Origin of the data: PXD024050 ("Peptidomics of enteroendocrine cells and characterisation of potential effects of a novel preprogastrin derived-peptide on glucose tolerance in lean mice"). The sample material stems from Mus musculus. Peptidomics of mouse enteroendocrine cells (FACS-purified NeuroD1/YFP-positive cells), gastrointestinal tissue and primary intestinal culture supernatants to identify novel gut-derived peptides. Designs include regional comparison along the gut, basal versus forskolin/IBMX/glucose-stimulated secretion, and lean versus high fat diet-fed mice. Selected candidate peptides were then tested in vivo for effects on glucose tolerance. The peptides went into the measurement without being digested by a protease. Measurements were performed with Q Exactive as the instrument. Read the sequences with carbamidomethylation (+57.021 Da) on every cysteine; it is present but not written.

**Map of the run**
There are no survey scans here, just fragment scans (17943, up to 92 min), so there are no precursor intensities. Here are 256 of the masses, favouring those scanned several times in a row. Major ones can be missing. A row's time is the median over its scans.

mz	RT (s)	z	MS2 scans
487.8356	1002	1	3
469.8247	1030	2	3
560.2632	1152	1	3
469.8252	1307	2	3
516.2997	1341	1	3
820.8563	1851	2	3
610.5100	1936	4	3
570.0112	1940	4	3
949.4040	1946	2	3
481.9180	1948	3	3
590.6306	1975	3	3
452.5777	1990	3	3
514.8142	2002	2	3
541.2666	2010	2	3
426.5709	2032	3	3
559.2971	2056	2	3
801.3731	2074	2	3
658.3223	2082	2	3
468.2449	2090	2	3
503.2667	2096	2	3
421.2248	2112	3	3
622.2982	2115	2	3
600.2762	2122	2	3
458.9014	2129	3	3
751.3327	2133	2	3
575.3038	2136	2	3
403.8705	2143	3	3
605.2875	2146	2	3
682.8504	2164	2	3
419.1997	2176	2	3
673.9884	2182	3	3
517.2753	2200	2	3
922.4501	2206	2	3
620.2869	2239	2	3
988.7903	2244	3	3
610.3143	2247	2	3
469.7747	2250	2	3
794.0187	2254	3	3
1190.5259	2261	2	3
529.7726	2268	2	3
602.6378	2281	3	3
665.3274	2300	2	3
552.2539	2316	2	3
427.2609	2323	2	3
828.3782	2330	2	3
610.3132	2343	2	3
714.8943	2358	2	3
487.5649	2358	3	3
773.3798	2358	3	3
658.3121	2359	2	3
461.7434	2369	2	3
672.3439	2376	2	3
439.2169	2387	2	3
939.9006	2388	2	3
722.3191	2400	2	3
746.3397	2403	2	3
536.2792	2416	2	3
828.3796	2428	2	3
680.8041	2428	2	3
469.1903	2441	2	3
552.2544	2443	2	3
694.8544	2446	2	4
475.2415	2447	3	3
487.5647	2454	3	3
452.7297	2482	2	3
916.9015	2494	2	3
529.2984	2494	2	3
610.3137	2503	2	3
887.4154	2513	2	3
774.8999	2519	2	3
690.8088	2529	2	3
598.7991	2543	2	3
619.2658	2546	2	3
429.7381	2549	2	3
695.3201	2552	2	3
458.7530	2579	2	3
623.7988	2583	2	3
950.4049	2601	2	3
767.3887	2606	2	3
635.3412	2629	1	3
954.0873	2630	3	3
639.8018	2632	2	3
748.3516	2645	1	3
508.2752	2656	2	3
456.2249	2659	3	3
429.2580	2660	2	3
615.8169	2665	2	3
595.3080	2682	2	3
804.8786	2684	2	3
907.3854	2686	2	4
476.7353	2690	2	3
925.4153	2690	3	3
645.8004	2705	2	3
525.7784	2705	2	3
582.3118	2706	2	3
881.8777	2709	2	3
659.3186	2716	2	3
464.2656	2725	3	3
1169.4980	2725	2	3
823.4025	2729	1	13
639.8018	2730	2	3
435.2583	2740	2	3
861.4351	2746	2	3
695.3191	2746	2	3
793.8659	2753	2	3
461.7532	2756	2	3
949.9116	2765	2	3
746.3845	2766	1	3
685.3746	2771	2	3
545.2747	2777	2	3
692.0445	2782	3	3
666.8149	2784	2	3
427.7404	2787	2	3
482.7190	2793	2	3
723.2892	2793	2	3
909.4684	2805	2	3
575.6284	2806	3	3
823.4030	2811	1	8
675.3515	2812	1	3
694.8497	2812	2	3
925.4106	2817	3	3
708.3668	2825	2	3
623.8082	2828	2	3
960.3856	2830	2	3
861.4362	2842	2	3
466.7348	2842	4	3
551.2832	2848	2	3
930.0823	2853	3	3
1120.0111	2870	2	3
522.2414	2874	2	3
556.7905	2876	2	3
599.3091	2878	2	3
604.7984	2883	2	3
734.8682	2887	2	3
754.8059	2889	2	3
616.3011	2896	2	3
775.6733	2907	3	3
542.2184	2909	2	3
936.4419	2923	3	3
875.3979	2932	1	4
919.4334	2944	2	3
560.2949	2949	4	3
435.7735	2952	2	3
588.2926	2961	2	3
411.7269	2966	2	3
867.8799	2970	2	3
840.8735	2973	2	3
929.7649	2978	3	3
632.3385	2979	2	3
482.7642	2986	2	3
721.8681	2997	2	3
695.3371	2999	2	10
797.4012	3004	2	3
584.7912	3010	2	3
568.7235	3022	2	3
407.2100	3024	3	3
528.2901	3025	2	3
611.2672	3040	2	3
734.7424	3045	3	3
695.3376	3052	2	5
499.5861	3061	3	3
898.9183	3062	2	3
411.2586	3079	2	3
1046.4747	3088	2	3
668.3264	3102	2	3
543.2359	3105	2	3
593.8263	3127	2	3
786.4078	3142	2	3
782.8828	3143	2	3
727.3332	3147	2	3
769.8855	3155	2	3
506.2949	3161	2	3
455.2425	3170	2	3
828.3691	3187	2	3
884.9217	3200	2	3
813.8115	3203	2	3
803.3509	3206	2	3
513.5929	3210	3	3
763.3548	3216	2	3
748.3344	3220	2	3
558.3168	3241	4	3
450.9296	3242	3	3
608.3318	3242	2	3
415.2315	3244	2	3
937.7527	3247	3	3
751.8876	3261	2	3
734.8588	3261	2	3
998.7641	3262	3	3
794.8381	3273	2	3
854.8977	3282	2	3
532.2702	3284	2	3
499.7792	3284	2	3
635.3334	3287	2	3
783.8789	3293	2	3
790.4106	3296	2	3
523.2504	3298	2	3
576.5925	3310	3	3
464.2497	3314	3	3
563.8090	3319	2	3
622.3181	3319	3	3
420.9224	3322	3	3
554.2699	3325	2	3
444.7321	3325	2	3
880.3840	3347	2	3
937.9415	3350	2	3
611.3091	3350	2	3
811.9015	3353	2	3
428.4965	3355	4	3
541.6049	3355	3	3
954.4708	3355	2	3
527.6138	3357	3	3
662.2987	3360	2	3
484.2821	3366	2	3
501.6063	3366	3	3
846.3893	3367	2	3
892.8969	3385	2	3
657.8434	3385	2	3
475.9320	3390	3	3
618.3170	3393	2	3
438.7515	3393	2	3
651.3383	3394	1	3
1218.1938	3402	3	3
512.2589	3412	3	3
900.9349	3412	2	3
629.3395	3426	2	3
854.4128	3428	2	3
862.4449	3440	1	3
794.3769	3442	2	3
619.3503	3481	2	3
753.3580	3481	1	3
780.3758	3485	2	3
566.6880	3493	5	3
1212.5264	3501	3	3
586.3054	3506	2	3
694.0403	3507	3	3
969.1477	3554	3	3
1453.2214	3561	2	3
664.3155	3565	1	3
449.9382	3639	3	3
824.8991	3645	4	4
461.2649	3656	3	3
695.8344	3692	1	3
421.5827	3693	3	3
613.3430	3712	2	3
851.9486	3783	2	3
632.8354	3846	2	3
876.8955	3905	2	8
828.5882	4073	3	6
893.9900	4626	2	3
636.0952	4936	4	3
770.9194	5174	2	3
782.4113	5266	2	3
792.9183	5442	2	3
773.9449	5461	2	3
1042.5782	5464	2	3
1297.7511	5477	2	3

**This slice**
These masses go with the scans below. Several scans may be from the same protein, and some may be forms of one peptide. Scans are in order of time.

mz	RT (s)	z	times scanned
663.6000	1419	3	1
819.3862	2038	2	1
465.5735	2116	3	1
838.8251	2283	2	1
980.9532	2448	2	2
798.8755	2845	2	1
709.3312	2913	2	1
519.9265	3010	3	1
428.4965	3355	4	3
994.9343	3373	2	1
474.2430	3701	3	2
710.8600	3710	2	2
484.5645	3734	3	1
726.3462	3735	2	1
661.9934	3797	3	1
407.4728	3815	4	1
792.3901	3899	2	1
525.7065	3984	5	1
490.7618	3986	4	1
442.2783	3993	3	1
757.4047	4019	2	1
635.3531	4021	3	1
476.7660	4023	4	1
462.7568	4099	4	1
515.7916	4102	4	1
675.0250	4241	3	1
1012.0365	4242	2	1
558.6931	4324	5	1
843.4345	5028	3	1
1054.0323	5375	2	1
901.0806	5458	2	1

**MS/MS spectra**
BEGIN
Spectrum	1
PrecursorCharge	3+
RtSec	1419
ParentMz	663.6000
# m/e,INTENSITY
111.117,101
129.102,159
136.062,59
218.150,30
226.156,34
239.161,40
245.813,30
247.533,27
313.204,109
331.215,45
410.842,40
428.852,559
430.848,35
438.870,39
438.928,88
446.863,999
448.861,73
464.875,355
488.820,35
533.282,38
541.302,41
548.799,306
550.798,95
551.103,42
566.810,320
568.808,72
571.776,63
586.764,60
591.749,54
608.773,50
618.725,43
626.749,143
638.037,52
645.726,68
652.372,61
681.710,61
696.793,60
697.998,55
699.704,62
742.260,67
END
Ion assignments: none
Best match: no confident match

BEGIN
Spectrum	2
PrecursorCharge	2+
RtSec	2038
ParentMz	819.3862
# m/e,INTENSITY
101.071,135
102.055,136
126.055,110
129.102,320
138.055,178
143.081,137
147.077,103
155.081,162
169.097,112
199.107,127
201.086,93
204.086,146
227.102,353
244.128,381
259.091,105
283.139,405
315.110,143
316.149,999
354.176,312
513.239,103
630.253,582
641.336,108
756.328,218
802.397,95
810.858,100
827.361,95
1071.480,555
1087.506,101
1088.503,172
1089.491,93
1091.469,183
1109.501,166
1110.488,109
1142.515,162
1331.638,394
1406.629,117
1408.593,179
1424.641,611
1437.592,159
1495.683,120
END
Ion assignments: 316.149 y3, 630.253 y6, 1071.480 y10, 1142.515 y11, 1424.641 y14, 1495.683 y15, 143.081 b2, 201.086 y2-H2O, 1406.629 y14-H2O, 283.139 int. PGQ, 315.110 int. PGC, 354.176 int. APGQ, 101.071 imm. Q, 102.055 imm. E
Best match: AAAPGQAPDKTPGCPEA
P(correct): 0.90
Protein: Breast carcinoma-amplified sequence 1 homolog (Bcas1, Q80YN3)

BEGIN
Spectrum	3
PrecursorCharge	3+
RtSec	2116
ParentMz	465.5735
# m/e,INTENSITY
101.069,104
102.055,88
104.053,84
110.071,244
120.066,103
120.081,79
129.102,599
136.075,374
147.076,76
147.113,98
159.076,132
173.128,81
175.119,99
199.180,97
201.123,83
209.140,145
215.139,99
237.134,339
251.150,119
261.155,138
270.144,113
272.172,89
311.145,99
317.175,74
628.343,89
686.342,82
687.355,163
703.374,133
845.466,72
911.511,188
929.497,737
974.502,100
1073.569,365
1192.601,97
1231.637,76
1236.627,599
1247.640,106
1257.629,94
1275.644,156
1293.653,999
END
Ion assignments: 120.066 y1, 845.466 y8, 974.502 y9, 1073.569 y10, 1236.627 y11, 1293.653 y12, 159.076 b2, 1275.644 b12, 102.055 y1-H2O, 1257.629 b12-H2O, 136.075 imm. Y
Best match: TGYVERSPRAAST
P(correct): 0.99
Protein: Microsomal triglyceride transfer protein large subunit (Mttp, O08601)

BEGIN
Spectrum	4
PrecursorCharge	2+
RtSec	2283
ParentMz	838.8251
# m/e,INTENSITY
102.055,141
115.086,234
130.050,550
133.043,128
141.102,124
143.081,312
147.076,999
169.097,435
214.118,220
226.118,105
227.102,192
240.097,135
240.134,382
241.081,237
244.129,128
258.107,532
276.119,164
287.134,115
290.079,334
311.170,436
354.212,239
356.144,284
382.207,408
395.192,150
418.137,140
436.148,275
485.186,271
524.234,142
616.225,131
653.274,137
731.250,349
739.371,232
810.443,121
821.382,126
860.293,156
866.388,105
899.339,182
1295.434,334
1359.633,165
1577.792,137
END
Ion assignments: 147.076 y1, 276.119 y2, 436.148 y3, 1295.434 y10, 143.081 b2, 214.118 b3, 311.170 b4, 382.207 b5, 866.388 b9, 130.050 y1-NH3, 258.107 y2-H2O, 418.137 y3-H2O, 115.086 a2, 354.212 a5, 141.102 int. AP-CO, 169.097 int. AP, 227.102 int. PE, 240.134 int. AAP, 290.079 int. EC, 356.144 int. PEE, 395.192 int. PAPE, 485.186 int. PEEE, 524.234 int. PAPEE, 616.225 int. PEEEM, 653.274 int. PAPEEE, 731.250 int. PEEEMD, 102.055 imm. E, 133.043 imm. C(cam)
Best match: AAAPAPEEEMDECEQ
P(correct): 0.99
Protein: Elongation factor 1-gamma (Eef1g, Q9D8N0)

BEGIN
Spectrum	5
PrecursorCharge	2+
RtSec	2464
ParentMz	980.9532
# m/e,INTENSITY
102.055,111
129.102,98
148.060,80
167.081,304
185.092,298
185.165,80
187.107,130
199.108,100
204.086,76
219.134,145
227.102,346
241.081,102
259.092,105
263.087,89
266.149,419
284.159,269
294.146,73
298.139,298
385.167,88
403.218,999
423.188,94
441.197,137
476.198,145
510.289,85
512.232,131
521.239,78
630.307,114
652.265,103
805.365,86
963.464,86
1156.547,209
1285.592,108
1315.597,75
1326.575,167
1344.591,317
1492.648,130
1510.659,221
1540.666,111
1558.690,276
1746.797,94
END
Ion assignments: 219.134 y2, 403.218 y4, 805.365 y8, 1746.797 y18, 441.197 b4, 512.232 b5, 1156.547 b12, 1285.592 b13, 1558.690 b16, 102.055 y1-H2O, 294.146 b3-H2O, 423.188 b4-H2O, 1540.666 b16-H2O, 187.107 a2, 284.159 a3, 167.081 int. PS-H2O, 185.092 int. PS, 199.108 int. TP, 227.102 int. PE, 298.139 int. PEA
Best match: [Acetyl]-ATPEASGSGEKVEGSEPSVT
P(correct): 0.90
Protein: Cytochrome b5 type B (Cyb5b, Q9CQX2)

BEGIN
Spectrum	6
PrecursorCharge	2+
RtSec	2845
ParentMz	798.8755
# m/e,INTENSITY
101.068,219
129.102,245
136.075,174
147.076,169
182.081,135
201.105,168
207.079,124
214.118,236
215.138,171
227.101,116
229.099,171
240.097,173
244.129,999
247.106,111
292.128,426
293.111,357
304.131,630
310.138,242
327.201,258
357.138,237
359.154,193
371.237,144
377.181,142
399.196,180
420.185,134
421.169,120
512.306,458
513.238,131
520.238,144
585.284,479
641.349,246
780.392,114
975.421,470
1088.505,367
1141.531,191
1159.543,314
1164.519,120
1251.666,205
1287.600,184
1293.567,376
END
Ion assignments: 182.081 y1, 310.138 y2, 975.421 b9, 1088.505 b10, 1159.543 b11, 1287.600 b12, 292.128 y2-H2O, 293.111 y2-NH3, 420.185 y3-H2O, 421.169 y3-NH3, 1141.531 b11-H2O, 136.075 imm. Y
Best match: KVDATEESDLAQQY
P(correct): 0.90
Protein: Protein disulfide-isomerase (P4hb, P09103)

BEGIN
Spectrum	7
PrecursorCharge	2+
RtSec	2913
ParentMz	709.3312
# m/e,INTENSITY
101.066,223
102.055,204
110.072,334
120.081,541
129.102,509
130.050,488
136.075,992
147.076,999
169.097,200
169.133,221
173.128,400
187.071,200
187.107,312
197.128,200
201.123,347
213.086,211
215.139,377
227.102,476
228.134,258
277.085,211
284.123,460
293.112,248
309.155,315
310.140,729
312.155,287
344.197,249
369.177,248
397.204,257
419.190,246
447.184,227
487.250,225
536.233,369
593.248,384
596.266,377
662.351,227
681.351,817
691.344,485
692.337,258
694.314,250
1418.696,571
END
Ion assignments: 147.076 y1, 310.140 y2, 536.233 y4, 593.248 y5, 130.050 y1-NH3, 293.112 y2-NH3, 694.314 b8-H2O, 284.123 int. GPE, 312.155 int. PVD, 369.177 int. GPVD, 447.184 int. GPEY, 102.055 imm. E, 136.075 imm. Y
Best match: QASGGPVDIGPEYQ
P(correct): 0.90
Protein: ATP synthase peripheral stalk subunit F6, mitochondrial (Atp5pf, P97450)

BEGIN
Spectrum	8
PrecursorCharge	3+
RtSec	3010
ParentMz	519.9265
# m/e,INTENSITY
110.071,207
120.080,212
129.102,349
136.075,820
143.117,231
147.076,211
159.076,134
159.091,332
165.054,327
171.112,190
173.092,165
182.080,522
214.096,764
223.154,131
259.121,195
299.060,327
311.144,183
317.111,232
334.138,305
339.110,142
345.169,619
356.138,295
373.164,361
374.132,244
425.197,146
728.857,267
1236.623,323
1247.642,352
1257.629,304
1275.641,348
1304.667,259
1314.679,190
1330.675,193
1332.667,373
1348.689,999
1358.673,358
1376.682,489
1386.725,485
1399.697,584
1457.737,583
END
Relative to scan 3, this peptide measures about 163.06 Da heavier. The peaks in common include that scan's b2 and b12. Moved by the same mass: that scan's y10 to 1236.623 (y11 here), y11 to 1399.697 (y12 here).
Ion assignments: 182.080 y1, 1236.623 y11, 1399.697 y12, 728.857 y13++, 159.076 b2, 1275.641 b12, 1376.682 b13, 345.169 b6-NH3++, 1257.629 b12-H2O, 1358.673 b13-H2O, 1247.642 a12, 1348.689 a13, 136.075 imm. Y
Best match: TGYVERSPRAASTY
P(correct): 0.90
Protein: Microsomal triglyceride transfer protein large subunit (Mttp, O08601)

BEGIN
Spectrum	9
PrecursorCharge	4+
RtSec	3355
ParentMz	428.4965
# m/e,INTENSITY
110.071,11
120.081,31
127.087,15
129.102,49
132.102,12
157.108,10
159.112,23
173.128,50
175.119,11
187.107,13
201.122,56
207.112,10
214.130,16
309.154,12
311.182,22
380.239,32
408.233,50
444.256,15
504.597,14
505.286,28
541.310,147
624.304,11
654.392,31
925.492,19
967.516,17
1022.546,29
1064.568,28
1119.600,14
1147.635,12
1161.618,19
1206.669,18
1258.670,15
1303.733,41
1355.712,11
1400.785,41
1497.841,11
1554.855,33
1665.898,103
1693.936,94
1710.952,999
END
Ion assignments: 187.107 y2, 1206.669 y12, 1303.733 y13, 1400.785 y14, 1497.841 y15, 1554.855 y16, 214.130 b2, 311.182 b3, 408.233 b4, 505.286 b5, 207.112 y4-NH3++, 541.310 y5-NH3, 380.239 a4, 1710.952 p
Best match: RGPPPRSGGPPPKRSAP
P(correct): 0.90
Protein: RNA-binding motif protein, X chromosome (Rbmx, Q9WV02)

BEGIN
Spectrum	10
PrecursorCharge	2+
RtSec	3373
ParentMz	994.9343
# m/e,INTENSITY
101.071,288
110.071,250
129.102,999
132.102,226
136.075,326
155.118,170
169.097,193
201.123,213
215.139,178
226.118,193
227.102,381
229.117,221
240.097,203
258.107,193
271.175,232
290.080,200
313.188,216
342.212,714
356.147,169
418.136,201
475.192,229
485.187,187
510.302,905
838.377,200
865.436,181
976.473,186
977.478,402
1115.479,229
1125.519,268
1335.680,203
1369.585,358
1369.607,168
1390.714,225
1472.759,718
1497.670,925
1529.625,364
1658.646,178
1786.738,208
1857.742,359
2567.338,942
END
Ion assignments: 132.102 y1, 271.175 b3, 342.212 b4, 510.302 b6, 865.436 b9, 1125.519 b11, 1369.585 b13, 1529.625 b14, 1658.646 b15, 1786.738 b16, 1857.742 b17, 313.188 y3-H2O, 976.473 b10-H2O, 418.136 int. CEQ, 485.187 int. PEEE, 101.071 imm. Q
Best match: KAAAPAPEEEMDECEQAL
P(correct): 0.99
Protein: Elongation factor 1-gamma (Eef1g, Q9D8N0)

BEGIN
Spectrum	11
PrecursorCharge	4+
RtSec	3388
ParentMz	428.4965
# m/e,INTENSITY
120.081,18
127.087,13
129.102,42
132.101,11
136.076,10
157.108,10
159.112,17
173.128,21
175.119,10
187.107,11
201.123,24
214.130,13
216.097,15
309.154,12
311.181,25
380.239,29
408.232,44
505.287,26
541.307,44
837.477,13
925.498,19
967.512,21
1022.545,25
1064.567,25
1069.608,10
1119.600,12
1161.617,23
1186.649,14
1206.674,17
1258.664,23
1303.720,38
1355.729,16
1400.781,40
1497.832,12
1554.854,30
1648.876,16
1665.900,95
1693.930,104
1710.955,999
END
Same precursor as scan 9. Shared peaks include scan 9's b4, b5, y2, y12, y13, y14, y15 and y16.
Ion assignments: 187.107 y2, 1206.674 y12, 1303.720 y13, 1400.781 y14, 1497.832 y15, 1554.854 y16, 214.130 b2, 311.181 b3, 408.232 b4, 505.287 b5, 541.307 y5-NH3, 380.239 a4, 1710.955 p
Best match: RGPPPRSGGPPPKRSAP
P(correct): 0.90
Protein: RNA-binding motif protein, X chromosome (Rbmx, Q9WV02)

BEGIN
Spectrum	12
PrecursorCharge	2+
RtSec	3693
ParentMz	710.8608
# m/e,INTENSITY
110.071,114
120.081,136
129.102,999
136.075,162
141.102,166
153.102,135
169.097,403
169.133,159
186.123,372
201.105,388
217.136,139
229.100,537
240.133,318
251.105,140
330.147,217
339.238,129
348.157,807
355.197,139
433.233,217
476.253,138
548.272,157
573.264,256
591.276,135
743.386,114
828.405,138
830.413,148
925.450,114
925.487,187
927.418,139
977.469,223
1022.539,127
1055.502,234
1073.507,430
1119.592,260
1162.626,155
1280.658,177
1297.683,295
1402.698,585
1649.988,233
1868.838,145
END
Ion assignments: 251.105 y2, 348.157 y3, 476.253 y4, 1162.626 y11, 591.276 b5, 330.147 y3-H2O, 573.264 b5-H2O, 120.081 imm. F
Best match: EEGKFSGPLKPMT
P(correct): 0.90
Protein: Cadherin-17 (Cdh17, Q9R100)

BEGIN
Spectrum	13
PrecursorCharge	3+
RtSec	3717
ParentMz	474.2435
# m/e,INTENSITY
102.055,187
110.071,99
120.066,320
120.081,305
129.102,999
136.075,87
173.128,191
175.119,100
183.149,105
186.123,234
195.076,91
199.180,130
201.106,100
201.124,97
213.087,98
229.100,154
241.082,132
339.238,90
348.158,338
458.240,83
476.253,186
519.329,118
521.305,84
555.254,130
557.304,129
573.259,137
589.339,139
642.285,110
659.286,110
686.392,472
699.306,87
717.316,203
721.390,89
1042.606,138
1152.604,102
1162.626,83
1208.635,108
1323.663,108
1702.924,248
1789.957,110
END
The same neutral mass as scan 12, at another charge and at about the same time. Recurring here: scan 12's y3, y4 and y11.
Ion assignments: 120.066 y1, 348.158 y3, 476.253 y4, 589.339 y5, 686.392 y6, 1162.626 y11, 458.240 y4-H2O, 241.082 b2-H2O, 573.259 b5-H2O, 717.316 b7-H2O, 1152.604 b11-H2O, 102.055 a1, 339.238 int. PLK, 120.081 imm. F
Best match: EEGKFSGPLKPMT
P(correct): 0.99
Protein: Cadherin-17 (Cdh17, Q9R100)

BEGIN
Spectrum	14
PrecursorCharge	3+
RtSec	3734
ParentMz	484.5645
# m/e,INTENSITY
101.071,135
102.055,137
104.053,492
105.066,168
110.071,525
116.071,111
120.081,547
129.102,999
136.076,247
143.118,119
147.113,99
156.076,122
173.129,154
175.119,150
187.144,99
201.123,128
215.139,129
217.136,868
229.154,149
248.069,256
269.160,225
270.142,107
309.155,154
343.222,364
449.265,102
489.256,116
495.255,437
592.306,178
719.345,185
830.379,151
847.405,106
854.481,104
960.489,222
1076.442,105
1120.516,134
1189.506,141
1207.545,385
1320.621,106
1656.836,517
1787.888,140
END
Ion assignments: 269.160 y2, 495.255 y4, 719.345 y6, 847.405 y7, 960.489 y8, 1120.516 y9, 1207.545 y10, 1320.621 y11, 830.379 y7-NH3, 217.136 a2, 101.071 imm. Q, 102.055 imm. E, 104.053 imm. M, 110.071 imm. H
Best match: MLSCLQSHPEHI
P(correct): 0.99
Protein: Glycerol-3-phosphate dehydrogenase 1-like protein (Gpd1l, Q3ULJ0)

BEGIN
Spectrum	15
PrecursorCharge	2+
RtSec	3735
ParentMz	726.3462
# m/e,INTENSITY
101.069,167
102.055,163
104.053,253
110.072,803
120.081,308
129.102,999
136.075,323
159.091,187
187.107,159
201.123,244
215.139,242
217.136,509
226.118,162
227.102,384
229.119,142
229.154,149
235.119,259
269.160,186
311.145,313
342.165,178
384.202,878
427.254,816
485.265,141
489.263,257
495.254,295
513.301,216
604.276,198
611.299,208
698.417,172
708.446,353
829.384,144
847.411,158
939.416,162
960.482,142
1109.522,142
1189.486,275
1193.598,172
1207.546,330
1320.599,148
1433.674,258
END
Same neutral mass as scan 14, at another charge and at about the same time. Shared peaks include scan 14's y2, y4, y7, y8 and y10.
Ion assignments: 269.160 y2, 495.254 y4, 847.411 y7, 960.482 y8, 1207.546 y10, 604.276 y10++, 829.384 y7-H2O, 939.416 b8-H2O, 217.136 a2, 102.055 imm. E, 104.053 imm. M, 110.072 imm. H
Best match: MLSCLQSHPEHI
P(correct): 0.90
Protein: Glycerol-3-phosphate dehydrogenase 1-like protein (Gpd1l, Q3ULJ0)

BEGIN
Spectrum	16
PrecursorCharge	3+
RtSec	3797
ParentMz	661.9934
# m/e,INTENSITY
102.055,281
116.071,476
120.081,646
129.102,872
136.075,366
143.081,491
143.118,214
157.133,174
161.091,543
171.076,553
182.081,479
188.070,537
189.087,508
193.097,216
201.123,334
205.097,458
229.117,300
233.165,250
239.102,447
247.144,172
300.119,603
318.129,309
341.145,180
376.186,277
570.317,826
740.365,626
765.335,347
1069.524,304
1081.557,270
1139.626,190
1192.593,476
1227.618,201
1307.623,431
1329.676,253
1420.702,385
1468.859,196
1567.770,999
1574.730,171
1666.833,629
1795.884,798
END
Ion assignments: 182.081 y1, 239.102 y2, 765.335 y7, 1192.593 y12, 1307.623 y13, 1420.702 y14, 1567.770 y15, 1666.833 y16, 1795.884 y17, 189.087 b2, 318.129 b3, 171.076 b2-H2O, 300.119 b3-H2O, 161.091 a2, 201.123 int. EV-CO, 229.117 int. EV, 247.144 int. VF, 341.145 int. PQD, 376.186 int. EVF, 102.055 imm. E, 120.081 imm. F, 136.075 imm. Y
Best match: STEVFLDGGKGKPQDSVGY
P(correct): 0.99
Protein: Microsomal triglyceride transfer protein large subunit (Mttp, O08601)

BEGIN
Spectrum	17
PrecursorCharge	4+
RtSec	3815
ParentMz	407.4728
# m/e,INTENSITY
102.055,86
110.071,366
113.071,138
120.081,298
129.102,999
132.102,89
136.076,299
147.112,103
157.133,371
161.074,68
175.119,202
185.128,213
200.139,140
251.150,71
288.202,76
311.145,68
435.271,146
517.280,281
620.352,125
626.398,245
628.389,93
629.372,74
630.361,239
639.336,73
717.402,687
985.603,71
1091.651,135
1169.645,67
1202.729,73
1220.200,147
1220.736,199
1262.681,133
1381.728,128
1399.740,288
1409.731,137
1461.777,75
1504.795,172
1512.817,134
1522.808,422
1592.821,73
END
Ion assignments: 175.119 y1, 288.202 y2, 435.271 y3, 620.352 y5, 717.402 y6, 1262.681 y11, 1399.740 y12, 1512.817 y13, 1381.728 y12-H2O, 200.139 a2, 110.071 imm. H, 120.081 imm. F
Best match: NLHSDKSKPGQFIR
P(correct): 0.99
Protein: Na(+)/H(+) exchange regulatory cofactor NHE-RF1 (Nherf1, P70441)

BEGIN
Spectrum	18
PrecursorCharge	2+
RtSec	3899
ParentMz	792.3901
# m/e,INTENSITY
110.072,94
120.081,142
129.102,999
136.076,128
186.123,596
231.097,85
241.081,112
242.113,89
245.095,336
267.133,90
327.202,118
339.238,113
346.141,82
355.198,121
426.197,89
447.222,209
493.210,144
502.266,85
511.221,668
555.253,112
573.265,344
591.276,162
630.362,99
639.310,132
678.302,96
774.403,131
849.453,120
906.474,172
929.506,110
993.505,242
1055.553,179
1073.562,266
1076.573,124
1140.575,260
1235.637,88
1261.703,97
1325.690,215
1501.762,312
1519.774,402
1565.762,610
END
Relative to scan 13, the neutral mass is about 163.06 Da heavier. Moved by the same mass: that scan's y3 to 511.221 (y4 here), y4 to 639.310 (y5 here), y6 to 849.453 (y7 here), y11 to 1325.690 (y12 here).
Ion assignments: 267.133 y2, 511.221 y4, 639.310 y5, 849.453 y7, 906.474 y8, 993.505 y9, 1140.575 y10, 1325.690 y12, 591.276 b5, 678.302 b6, 1073.562 b10, 447.222 y4-CH4SO, 493.210 y4-H2O, 929.506 y9-CH4SO, 1076.573 y10-CH4SO, 241.081 b2-H2O, 426.197 b4-H2O, 573.265 b5-H2O, 1055.553 b10-H2O, 231.097 a2, 186.123 int. GK, 242.113 int. SGP, 245.095 int. PM[Oxidation], 339.238 int. PLK, 346.141 int. PM[Oxidation]T, 355.198 int. SGPL, 120.081 imm. F
Best match: EEGKFSGPLKPM[Oxidation]TF
P(correct): 0.99
Protein: Cadherin-17 (Cdh17, Q9R100)

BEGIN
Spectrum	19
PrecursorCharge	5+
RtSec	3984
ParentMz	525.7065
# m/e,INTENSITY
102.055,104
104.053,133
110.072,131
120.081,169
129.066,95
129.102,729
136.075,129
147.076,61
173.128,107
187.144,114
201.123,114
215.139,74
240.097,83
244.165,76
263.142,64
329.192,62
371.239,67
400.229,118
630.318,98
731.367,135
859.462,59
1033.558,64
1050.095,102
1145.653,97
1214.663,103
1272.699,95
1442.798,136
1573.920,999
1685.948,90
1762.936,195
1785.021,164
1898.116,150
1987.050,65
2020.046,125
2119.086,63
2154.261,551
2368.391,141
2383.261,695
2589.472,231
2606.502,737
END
Ion assignments: 329.192 y3, 400.229 y4, 630.318 y6, 731.367 y7, 859.462 y8, 1214.663 y11, 1685.948 y15, 1785.021 y16, 1898.116 y17, 2154.261 y20, 2368.391 y22, 240.097 b2-NH3, 102.055 imm. E
Best match: QQTIAGKIVSKQKLELKTTEAGPR
P(correct): 0.90
Protein: Microsomal triglyceride transfer protein large subunit (Mttp, O08601)

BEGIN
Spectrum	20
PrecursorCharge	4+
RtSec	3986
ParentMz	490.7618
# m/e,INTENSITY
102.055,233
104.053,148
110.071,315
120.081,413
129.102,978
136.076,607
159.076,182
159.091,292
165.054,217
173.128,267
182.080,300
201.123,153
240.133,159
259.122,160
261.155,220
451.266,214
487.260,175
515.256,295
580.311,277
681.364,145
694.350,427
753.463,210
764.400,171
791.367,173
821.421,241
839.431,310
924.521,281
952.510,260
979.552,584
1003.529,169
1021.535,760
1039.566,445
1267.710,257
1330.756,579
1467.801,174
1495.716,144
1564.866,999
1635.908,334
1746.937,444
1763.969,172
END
Ion assignments: 182.080 y1, 451.266 y3, 694.350 y5, 159.076 b2, 580.311 b6, 681.364 b7, 839.431 b9, 952.510 b10, 1039.566 b11, 791.367 y6-NH3, 240.133 b3-H2O, 764.400 b8-H2O, 821.421 b9-H2O, 1021.535 b11-H2O, 924.521 a10, 102.055 imm. E, 110.071 imm. H, 136.076 imm. Y
Best match: ASVKGHTTGLSLNNERLY
P(correct): 0.99
Protein: Microsomal triglyceride transfer protein large subunit (Mttp, O08601)

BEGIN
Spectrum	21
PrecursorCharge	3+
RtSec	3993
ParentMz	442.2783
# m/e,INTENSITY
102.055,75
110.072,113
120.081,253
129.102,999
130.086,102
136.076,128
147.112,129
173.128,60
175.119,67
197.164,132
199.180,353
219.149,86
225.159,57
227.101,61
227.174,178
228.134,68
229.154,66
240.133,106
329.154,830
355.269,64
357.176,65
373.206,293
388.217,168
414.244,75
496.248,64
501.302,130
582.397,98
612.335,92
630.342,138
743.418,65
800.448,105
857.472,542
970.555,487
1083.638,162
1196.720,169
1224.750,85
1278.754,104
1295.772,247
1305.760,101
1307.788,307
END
Ion assignments: 147.112 y1, 373.206 y3, 501.302 y4, 630.342 y5, 800.448 y7, 857.472 y8, 970.555 y9, 1083.638 y10, 1196.720 y11, 355.269 b3, 582.397 b6, 129.102 y1-H2O, 130.086 y1-NH3, 612.335 y5-H2O, 225.159 b2-NH3, 228.134 int. LGG, 357.176 int. GGLE, 102.055 imm. E
Best match: KLILGGLEKPEK
P(correct): 0.99
Protein: Microsomal triglyceride transfer protein large subunit (Mttp, O08601)

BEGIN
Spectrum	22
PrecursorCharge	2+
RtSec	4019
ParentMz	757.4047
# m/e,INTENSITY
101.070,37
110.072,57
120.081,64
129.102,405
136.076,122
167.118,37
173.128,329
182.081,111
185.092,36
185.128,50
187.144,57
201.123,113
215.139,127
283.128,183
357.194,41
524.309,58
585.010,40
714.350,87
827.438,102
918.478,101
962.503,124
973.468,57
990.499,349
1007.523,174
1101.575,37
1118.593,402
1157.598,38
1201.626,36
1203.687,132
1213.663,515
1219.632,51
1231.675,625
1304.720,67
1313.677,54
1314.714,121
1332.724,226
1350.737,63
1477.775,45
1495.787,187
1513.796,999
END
Ion assignments: 182.081 y1, 283.128 y2, 524.309 y4, 1313.677 y10, 201.123 b2, 714.350 b6, 827.438 b7, 990.499 b8, 1118.593 b9, 1231.675 b10, 1332.724 b11, 973.468 b8-NH3, 1101.575 b9-NH3, 1213.663 b10-H2O, 1314.714 b11-H2O, 173.128 a2, 962.503 a8, 1203.687 a10, 1513.796 p, 187.144 int. LT-CO, 215.139 int. LT, 136.076 imm. Y
Best match: SLNNERLYKLTY
P(correct): 0.99
Protein: Microsomal triglyceride transfer protein large subunit (Mttp, O08601)

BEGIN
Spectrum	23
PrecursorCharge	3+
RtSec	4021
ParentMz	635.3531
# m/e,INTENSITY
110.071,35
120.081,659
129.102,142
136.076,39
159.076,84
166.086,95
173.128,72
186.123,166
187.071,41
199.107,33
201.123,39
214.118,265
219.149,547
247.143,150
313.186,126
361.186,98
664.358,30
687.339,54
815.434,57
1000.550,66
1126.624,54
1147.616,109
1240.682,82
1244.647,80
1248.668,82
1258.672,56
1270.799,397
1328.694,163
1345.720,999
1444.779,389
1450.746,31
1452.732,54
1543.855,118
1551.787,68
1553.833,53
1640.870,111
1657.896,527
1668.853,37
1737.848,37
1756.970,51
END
Ion assignments: 687.339 y7, 815.434 y8, 1000.550 y10, 1147.616 y11, 1248.668 y12, 1345.720 y13, 1444.779 y14, 1543.855 y15, 1657.896 y16, 1756.970 y17, 247.143 b2, 361.186 b3, 1328.694 y13-NH3, 664.358 y13-H2O++, 1640.870 y16-NH3, 219.149 a2, 186.123 int. GK, 199.107 int. PT, 214.118 int. VN, 313.186 int. VNV, 120.081 imm. F
Best match: FVNVVPTFGKKKGPNANS
P(correct): 0.99
Protein: Ubiquitin-like FUBI-ribosomal protein eS30 fusion protein (Fau, P62862)

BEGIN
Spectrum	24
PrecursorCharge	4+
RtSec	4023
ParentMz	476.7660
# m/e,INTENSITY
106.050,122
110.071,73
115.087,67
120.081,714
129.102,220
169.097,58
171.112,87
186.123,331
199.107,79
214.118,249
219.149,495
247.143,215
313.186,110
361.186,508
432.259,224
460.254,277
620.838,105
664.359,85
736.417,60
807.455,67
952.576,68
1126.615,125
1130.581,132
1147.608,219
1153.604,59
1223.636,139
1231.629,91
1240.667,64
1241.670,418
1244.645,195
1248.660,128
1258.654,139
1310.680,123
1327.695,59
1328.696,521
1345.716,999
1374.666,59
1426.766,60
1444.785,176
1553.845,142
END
The same neutral mass as scan 23, in a different charge state and at about the same time. Recurring here: scan 23's b2, b3, y11, y12, y13 and y14.
Ion assignments: 106.050 y1, 1147.608 y11, 1248.660 y12, 1345.716 y13, 1444.785 y14, 247.143 b2, 361.186 b3, 460.254 b4, 807.455 b15++, 1130.581 y11-NH3, 1231.629 y12-NH3, 1327.695 y13-H2O, 1328.696 y13-NH3, 664.359 y13-H2O++, 1426.766 y14-H2O, 219.149 a2, 432.259 a4, 171.112 int. PT-CO, 186.123 int. GK, 199.107 int. PT, 214.118 int. VN, 313.186 int. VNV, 120.081 imm. F
Best match: FVNVVPTFGKKKGPNANS
P(correct): 0.90
Protein: Ubiquitin-like FUBI-ribosomal protein eS30 fusion protein (Fau, P62862)

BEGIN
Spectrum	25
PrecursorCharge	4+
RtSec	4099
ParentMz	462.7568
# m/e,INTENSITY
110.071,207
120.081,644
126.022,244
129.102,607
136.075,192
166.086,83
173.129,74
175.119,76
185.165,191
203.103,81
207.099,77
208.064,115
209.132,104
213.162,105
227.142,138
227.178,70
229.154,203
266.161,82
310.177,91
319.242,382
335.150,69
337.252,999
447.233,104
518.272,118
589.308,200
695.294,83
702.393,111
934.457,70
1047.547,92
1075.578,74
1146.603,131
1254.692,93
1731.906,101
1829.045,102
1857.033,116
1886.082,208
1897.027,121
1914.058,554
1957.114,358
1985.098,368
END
Ion assignments: 310.177 y2, 447.233 y3, 518.272 y4, 589.308 y5, 702.393 y6, 213.162 b2, 1075.578 b9, 1146.603 b10, 1731.906 y15-NH3, 185.165 a2, 110.071 imm. H, 120.081 imm. F, 136.075 imm. Y
Best match: VLKKSNFEEALAAHKY
P(correct): 0.90
Protein: Protein disulfide-isomerase (P4hb, P09103)

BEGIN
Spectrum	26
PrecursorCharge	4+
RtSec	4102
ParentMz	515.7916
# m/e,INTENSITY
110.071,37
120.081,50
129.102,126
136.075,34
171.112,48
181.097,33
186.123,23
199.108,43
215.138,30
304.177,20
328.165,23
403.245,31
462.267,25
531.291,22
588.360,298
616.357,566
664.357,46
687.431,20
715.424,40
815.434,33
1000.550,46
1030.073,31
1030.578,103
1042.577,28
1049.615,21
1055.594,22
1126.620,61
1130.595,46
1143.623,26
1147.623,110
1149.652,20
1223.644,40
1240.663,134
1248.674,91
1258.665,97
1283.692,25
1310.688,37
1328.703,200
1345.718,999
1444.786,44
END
Relative to scan 23, the neutral mass is about 156.10 Da heavier. Recurring here: that scan's y8, y10, y11, y12, y13 and y14. Shifted by that mass: that scan's b2 to 403.245 (b3 here).
Ion assignments: 815.434 y8, 1000.550 y10, 1147.623 y11, 1248.674 y12, 1345.718 y13, 1444.786 y14, 304.177 b2, 403.245 b3, 616.357 b5, 715.424 b6, 1130.595 y11-NH3, 1328.703 y13-NH3, 664.357 y13-H2O++, 1042.577 b9-H2O, 588.360 a5, 687.431 a6, 1030.578 p++, 171.112 int. PT-CO, 181.097 int. PT-H2O, 186.123 int. GK, 199.108 int. PT, 531.291 int. PTFGK, 120.081 imm. F
Best match: RFVNVVPTFGKKKGPNANS
P(correct): 0.90
Protein: Ubiquitin-like FUBI-ribosomal protein eS30 fusion protein (Fau, P62862)

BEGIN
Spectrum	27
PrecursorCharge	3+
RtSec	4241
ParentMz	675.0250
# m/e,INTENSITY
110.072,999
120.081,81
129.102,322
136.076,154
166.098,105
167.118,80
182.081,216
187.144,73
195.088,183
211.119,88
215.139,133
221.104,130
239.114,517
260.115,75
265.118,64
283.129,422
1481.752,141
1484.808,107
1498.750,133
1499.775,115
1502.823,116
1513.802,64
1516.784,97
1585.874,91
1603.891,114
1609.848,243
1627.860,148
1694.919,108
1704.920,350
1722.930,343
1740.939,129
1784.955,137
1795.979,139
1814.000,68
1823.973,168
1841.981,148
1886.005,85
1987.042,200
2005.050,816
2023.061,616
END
Against scan 22, the neutral mass is about 509.26 Da heavier. The peaks in common include that scan's y1 and y2. Shifted by that mass: scan 22's b8 to 1499.775 (b13 here), b9 to 1627.860 (b14 here), b10 to 1740.939 (b15 here), b11 to 1841.981 (b16 here).
Ion assignments: 182.081 y1, 283.129 y2, 1513.802 y12, 1784.955 y15, 1886.005 y16, 239.114 b2, 1499.775 b13, 1627.860 b14, 1740.939 b15, 1841.981 b16, 265.118 y2-H2O, 221.104 b2-H2O, 1481.752 b13-H2O, 1609.848 b14-H2O, 1722.930 b15-H2O, 1823.973 b16-H2O, 211.119 a2, 1814.000 a16, 2023.061 p, 187.144 int. LT-CO, 215.139 int. LT, 110.072 imm. H, 136.076 imm. Y
Best match: HTTGLSLNNERLYKLTY
P(correct): 0.90
Protein: Microsomal triglyceride transfer protein large subunit (Mttp, O08601)

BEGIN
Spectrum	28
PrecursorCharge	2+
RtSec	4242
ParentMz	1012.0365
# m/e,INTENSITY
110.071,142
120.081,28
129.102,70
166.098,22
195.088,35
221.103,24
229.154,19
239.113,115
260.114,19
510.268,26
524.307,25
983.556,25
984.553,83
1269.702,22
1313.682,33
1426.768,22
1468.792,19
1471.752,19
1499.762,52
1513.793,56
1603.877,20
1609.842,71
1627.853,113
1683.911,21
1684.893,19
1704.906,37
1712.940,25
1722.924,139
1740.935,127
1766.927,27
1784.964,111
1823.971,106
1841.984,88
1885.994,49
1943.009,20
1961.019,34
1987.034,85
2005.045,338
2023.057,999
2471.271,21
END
Same neutral mass as scan 27, in a different charge state and at about the same time. Recurring here: that scan's b2, b13, b14, b15, b16, y12, y15 and y16.
Ion assignments: 524.307 y4, 1313.682 y10, 1426.768 y11, 1513.793 y12, 1683.911 y14, 1784.964 y15, 1885.994 y16, 239.113 b2, 510.268 b5, 1499.762 b13, 1627.853 b14, 1740.935 b15, 1841.984 b16, 1766.927 y15-H2O, 221.103 b2-H2O, 1609.842 b14-H2O, 1722.924 b15-H2O, 1823.971 b16-H2O, 1712.940 a15, 2023.057 p, 110.071 imm. H
Best match: HTTGLSLNNERLYKLTY
P(correct): 0.99
Protein: Microsomal triglyceride transfer protein large subunit (Mttp, O08601)

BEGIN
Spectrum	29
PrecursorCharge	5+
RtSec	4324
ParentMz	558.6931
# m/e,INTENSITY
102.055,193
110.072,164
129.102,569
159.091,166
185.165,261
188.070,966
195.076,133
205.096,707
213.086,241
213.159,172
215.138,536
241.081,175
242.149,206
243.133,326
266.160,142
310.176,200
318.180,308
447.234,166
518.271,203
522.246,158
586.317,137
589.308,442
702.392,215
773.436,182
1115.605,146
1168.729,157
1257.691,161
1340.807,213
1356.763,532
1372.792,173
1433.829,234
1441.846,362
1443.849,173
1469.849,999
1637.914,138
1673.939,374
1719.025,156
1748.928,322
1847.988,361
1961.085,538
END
Against scan 25, the neutral mass is about 941.43 Da heavier. Shared peaks include that scan's y2, y3, y4, y5 and y6.
Ion assignments: 310.176 y2, 447.234 y3, 518.271 y4, 589.308 y5, 702.392 y6, 773.436 y7, 1748.928 y15, 1847.988 y16, 1961.085 y17, 243.133 b2, 215.138 a2, 102.055 imm. E, 110.072 imm. H
Best match: LEEEDNVLVLKKSNFEEALAAHKY
P(correct): 0.90
Protein: Protein disulfide-isomerase (P4hb, P09103)

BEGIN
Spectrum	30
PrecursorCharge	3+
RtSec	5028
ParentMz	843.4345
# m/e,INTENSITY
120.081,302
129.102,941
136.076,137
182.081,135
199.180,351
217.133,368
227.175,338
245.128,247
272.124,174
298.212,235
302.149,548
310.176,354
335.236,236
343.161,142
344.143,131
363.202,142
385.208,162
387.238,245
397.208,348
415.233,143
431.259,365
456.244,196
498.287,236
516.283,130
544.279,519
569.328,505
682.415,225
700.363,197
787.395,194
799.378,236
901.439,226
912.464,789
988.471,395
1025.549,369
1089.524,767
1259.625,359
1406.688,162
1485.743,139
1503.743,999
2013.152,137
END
Ion assignments: 182.081 y1, 310.176 y2, 397.208 y3, 544.279 y4, 700.363 y6, 787.395 y7, 901.439 y8, 988.471 y9, 1089.524 y10, 1259.625 y12, 1406.688 y13, 1503.743 y14, 227.175 b2, 298.212 b3, 498.287 b5, 569.328 b6, 682.415 b7, 912.464 b9, 1025.549 b10, 1485.743 y14-H2O, 199.180 a2, 217.133 int. PF-CO, 245.128 int. PF, 272.124 int. AAE, 302.149 int. PFG, 343.161 int. AAEA, 344.143 int. IDD, 363.202 int. FSK, 385.208 int. LAAE, 415.233 int. IPFG, 516.283 int. PFGIT, 120.081 imm. F, 136.076 imm. Y
Best match: LLAAEAIDDIPFGITSNSGVFSKY
P(correct): 0.99
Protein: Protein disulfide-isomerase (P4hb, P09103)

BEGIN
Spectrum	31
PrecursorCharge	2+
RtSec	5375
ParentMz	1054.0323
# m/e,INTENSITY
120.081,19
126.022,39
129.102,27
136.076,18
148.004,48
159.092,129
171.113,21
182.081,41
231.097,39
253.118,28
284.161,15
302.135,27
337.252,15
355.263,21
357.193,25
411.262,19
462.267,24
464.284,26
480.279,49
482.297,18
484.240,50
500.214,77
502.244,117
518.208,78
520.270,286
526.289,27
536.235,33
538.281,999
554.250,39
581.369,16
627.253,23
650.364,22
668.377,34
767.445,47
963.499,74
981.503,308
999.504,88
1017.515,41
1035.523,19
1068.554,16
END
Ion assignments: 182.081 y1, 253.118 y2, 171.113 b2, 357.193 b3, 668.377 b6, 767.445 b7, 650.364 b6-H2O, 136.076 imm. Y, 159.092 imm. W
Best match: AVWPTLVDINSLDSLTEAY
P(correct): 0.90
Protein: Peroxisomal acyl-coenzyme A oxidase 1 (Acox1, Q9R0H0)

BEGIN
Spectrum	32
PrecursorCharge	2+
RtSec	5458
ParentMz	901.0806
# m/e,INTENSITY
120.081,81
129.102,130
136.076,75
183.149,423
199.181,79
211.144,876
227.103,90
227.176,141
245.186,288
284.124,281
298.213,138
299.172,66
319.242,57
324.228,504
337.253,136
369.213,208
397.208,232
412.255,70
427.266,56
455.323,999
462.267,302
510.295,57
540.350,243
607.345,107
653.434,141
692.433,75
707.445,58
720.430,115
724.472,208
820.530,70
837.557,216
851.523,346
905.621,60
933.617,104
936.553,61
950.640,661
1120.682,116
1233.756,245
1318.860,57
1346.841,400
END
Ion assignments: 245.186 y2, 455.323 y4, 851.523 y8, 227.176 b2, 298.213 b3, 653.434 b6, 724.472 b7, 837.557 b8, 950.640 b9, 1233.756 b12, 1346.841 b13, 707.445 b7-NH3, 820.530 b8-NH3, 933.617 b9-NH3, 199.181 a2, 183.149 int. LP-CO, 211.144 int. LP, 227.103 int. PE, 284.124 int. PEG, 299.172 int. NAL, 324.228 int. LLP, 397.208 int. LPEG, 412.255 int. NALL, 427.266 int. ALKN, 607.345 int. PEGIPL
Best match: LLALKNALLPEGIPLLL
P(correct): 0.99
Protein: Microsomal triglyceride transfer protein large subunit (Mttp, O08601)

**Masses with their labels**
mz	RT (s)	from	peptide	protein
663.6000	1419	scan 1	unknown	-
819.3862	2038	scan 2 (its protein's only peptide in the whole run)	AAAPGQAPDKTPGCPEA	Bcas1 (rests on one peptide)
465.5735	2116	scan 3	TGYVERSPRAAST	Mttp
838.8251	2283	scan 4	AAAPAPEEEMDECEQ	Eef1g
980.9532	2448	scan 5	[Acetyl]-ATPEASGSGEKVEGSEPSVT	Cyb5b
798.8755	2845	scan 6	KVDATEESDLAQQY	P4hb
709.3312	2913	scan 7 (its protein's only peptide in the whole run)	QASGGPVDIGPEYQ	Atp5pf (rests on one peptide)
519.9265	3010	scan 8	TGYVERSPRAASTY	Mttp
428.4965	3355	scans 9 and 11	RGPPPRSGGPPPKRSAP	Rbmx
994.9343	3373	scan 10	KAAAPAPEEEMDECEQAL	Eef1g
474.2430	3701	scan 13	EEGKFSGPLKPMT	Cdh17
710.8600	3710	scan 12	EEGKFSGPLKPMT	Cdh17
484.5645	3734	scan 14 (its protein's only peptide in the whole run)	MLSCLQSHPEHI	Gpd1l (rests on one peptide)
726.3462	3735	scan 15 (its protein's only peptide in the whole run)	MLSCLQSHPEHI	Gpd1l (rests on one peptide)
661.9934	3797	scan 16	STEVFLDGGKGKPQDSVGY	Mttp
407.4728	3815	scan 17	NLHSDKSKPGQFIR	Nherf1
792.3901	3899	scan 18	EEGKFSGPLKPM[Oxidation]TF	Cdh17
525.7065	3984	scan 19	QQTIAGKIVSKQKLELKTTEAGPR	Mttp
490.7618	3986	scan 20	ASVKGHTTGLSLNNERLY	Mttp
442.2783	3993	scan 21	KLILGGLEKPEK	Mttp
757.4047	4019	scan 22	SLNNERLYKLTY	Mttp
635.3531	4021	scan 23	FVNVVPTFGKKKGPNANS	Fau
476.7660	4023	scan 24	FVNVVPTFGKKKGPNANS	Fau
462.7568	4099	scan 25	VLKKSNFEEALAAHKY	P4hb
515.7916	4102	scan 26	RFVNVVPTFGKKKGPNANS	Fau
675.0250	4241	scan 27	HTTGLSLNNERLYKLTY	Mttp
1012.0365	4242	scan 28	HTTGLSLNNERLYKLTY	Mttp
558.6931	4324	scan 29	LEEEDNVLVLKKSNFEEALAAHKY	P4hb
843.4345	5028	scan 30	LLAAEAIDDIPFGITSNSGVFSKY	P4hb
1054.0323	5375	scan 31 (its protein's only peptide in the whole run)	AVWPTLVDINSLDSLTEAY	Acox1 (rests on one peptide)
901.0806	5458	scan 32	LLALKNALLPEGIPLLL	Mttp

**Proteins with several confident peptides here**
- Scans 3, 8, 16, 19, 20, 21, 22, 27, 28 and 32: 9 peptides of Microsomal triglyceride transfer protein large subunit (Mttp, O08601). These scans cover residues 17-57, 243-266, 455-466, 474-490 and 617-630 of its 894 residues.
- Scans 4 and 10: 2 peptides of Elongation factor 1-gamma (Eef1g, Q9D8N0). These scans cover residues 253-270 of its 437 residues.
- Scans 6, 25, 29 and 30: 4 peptides of Protein disulfide-isomerase (P4hb, P09103). These scans cover residues 22-45, 83-96 and 175-198 of its 509 residues.
- Scans 12, 13 and 18: 2 peptides of Cadherin-17 (Cdh17, Q9R100). These scans cover residues 22-35 of its 827 residues.
- Scans 23, 24 and 26: 2 peptides of Ubiquitin-like FUBI-ribosomal protein eS30 fusion protein (Fau, P62862). These scans cover residues 115-133 of its 133 residues.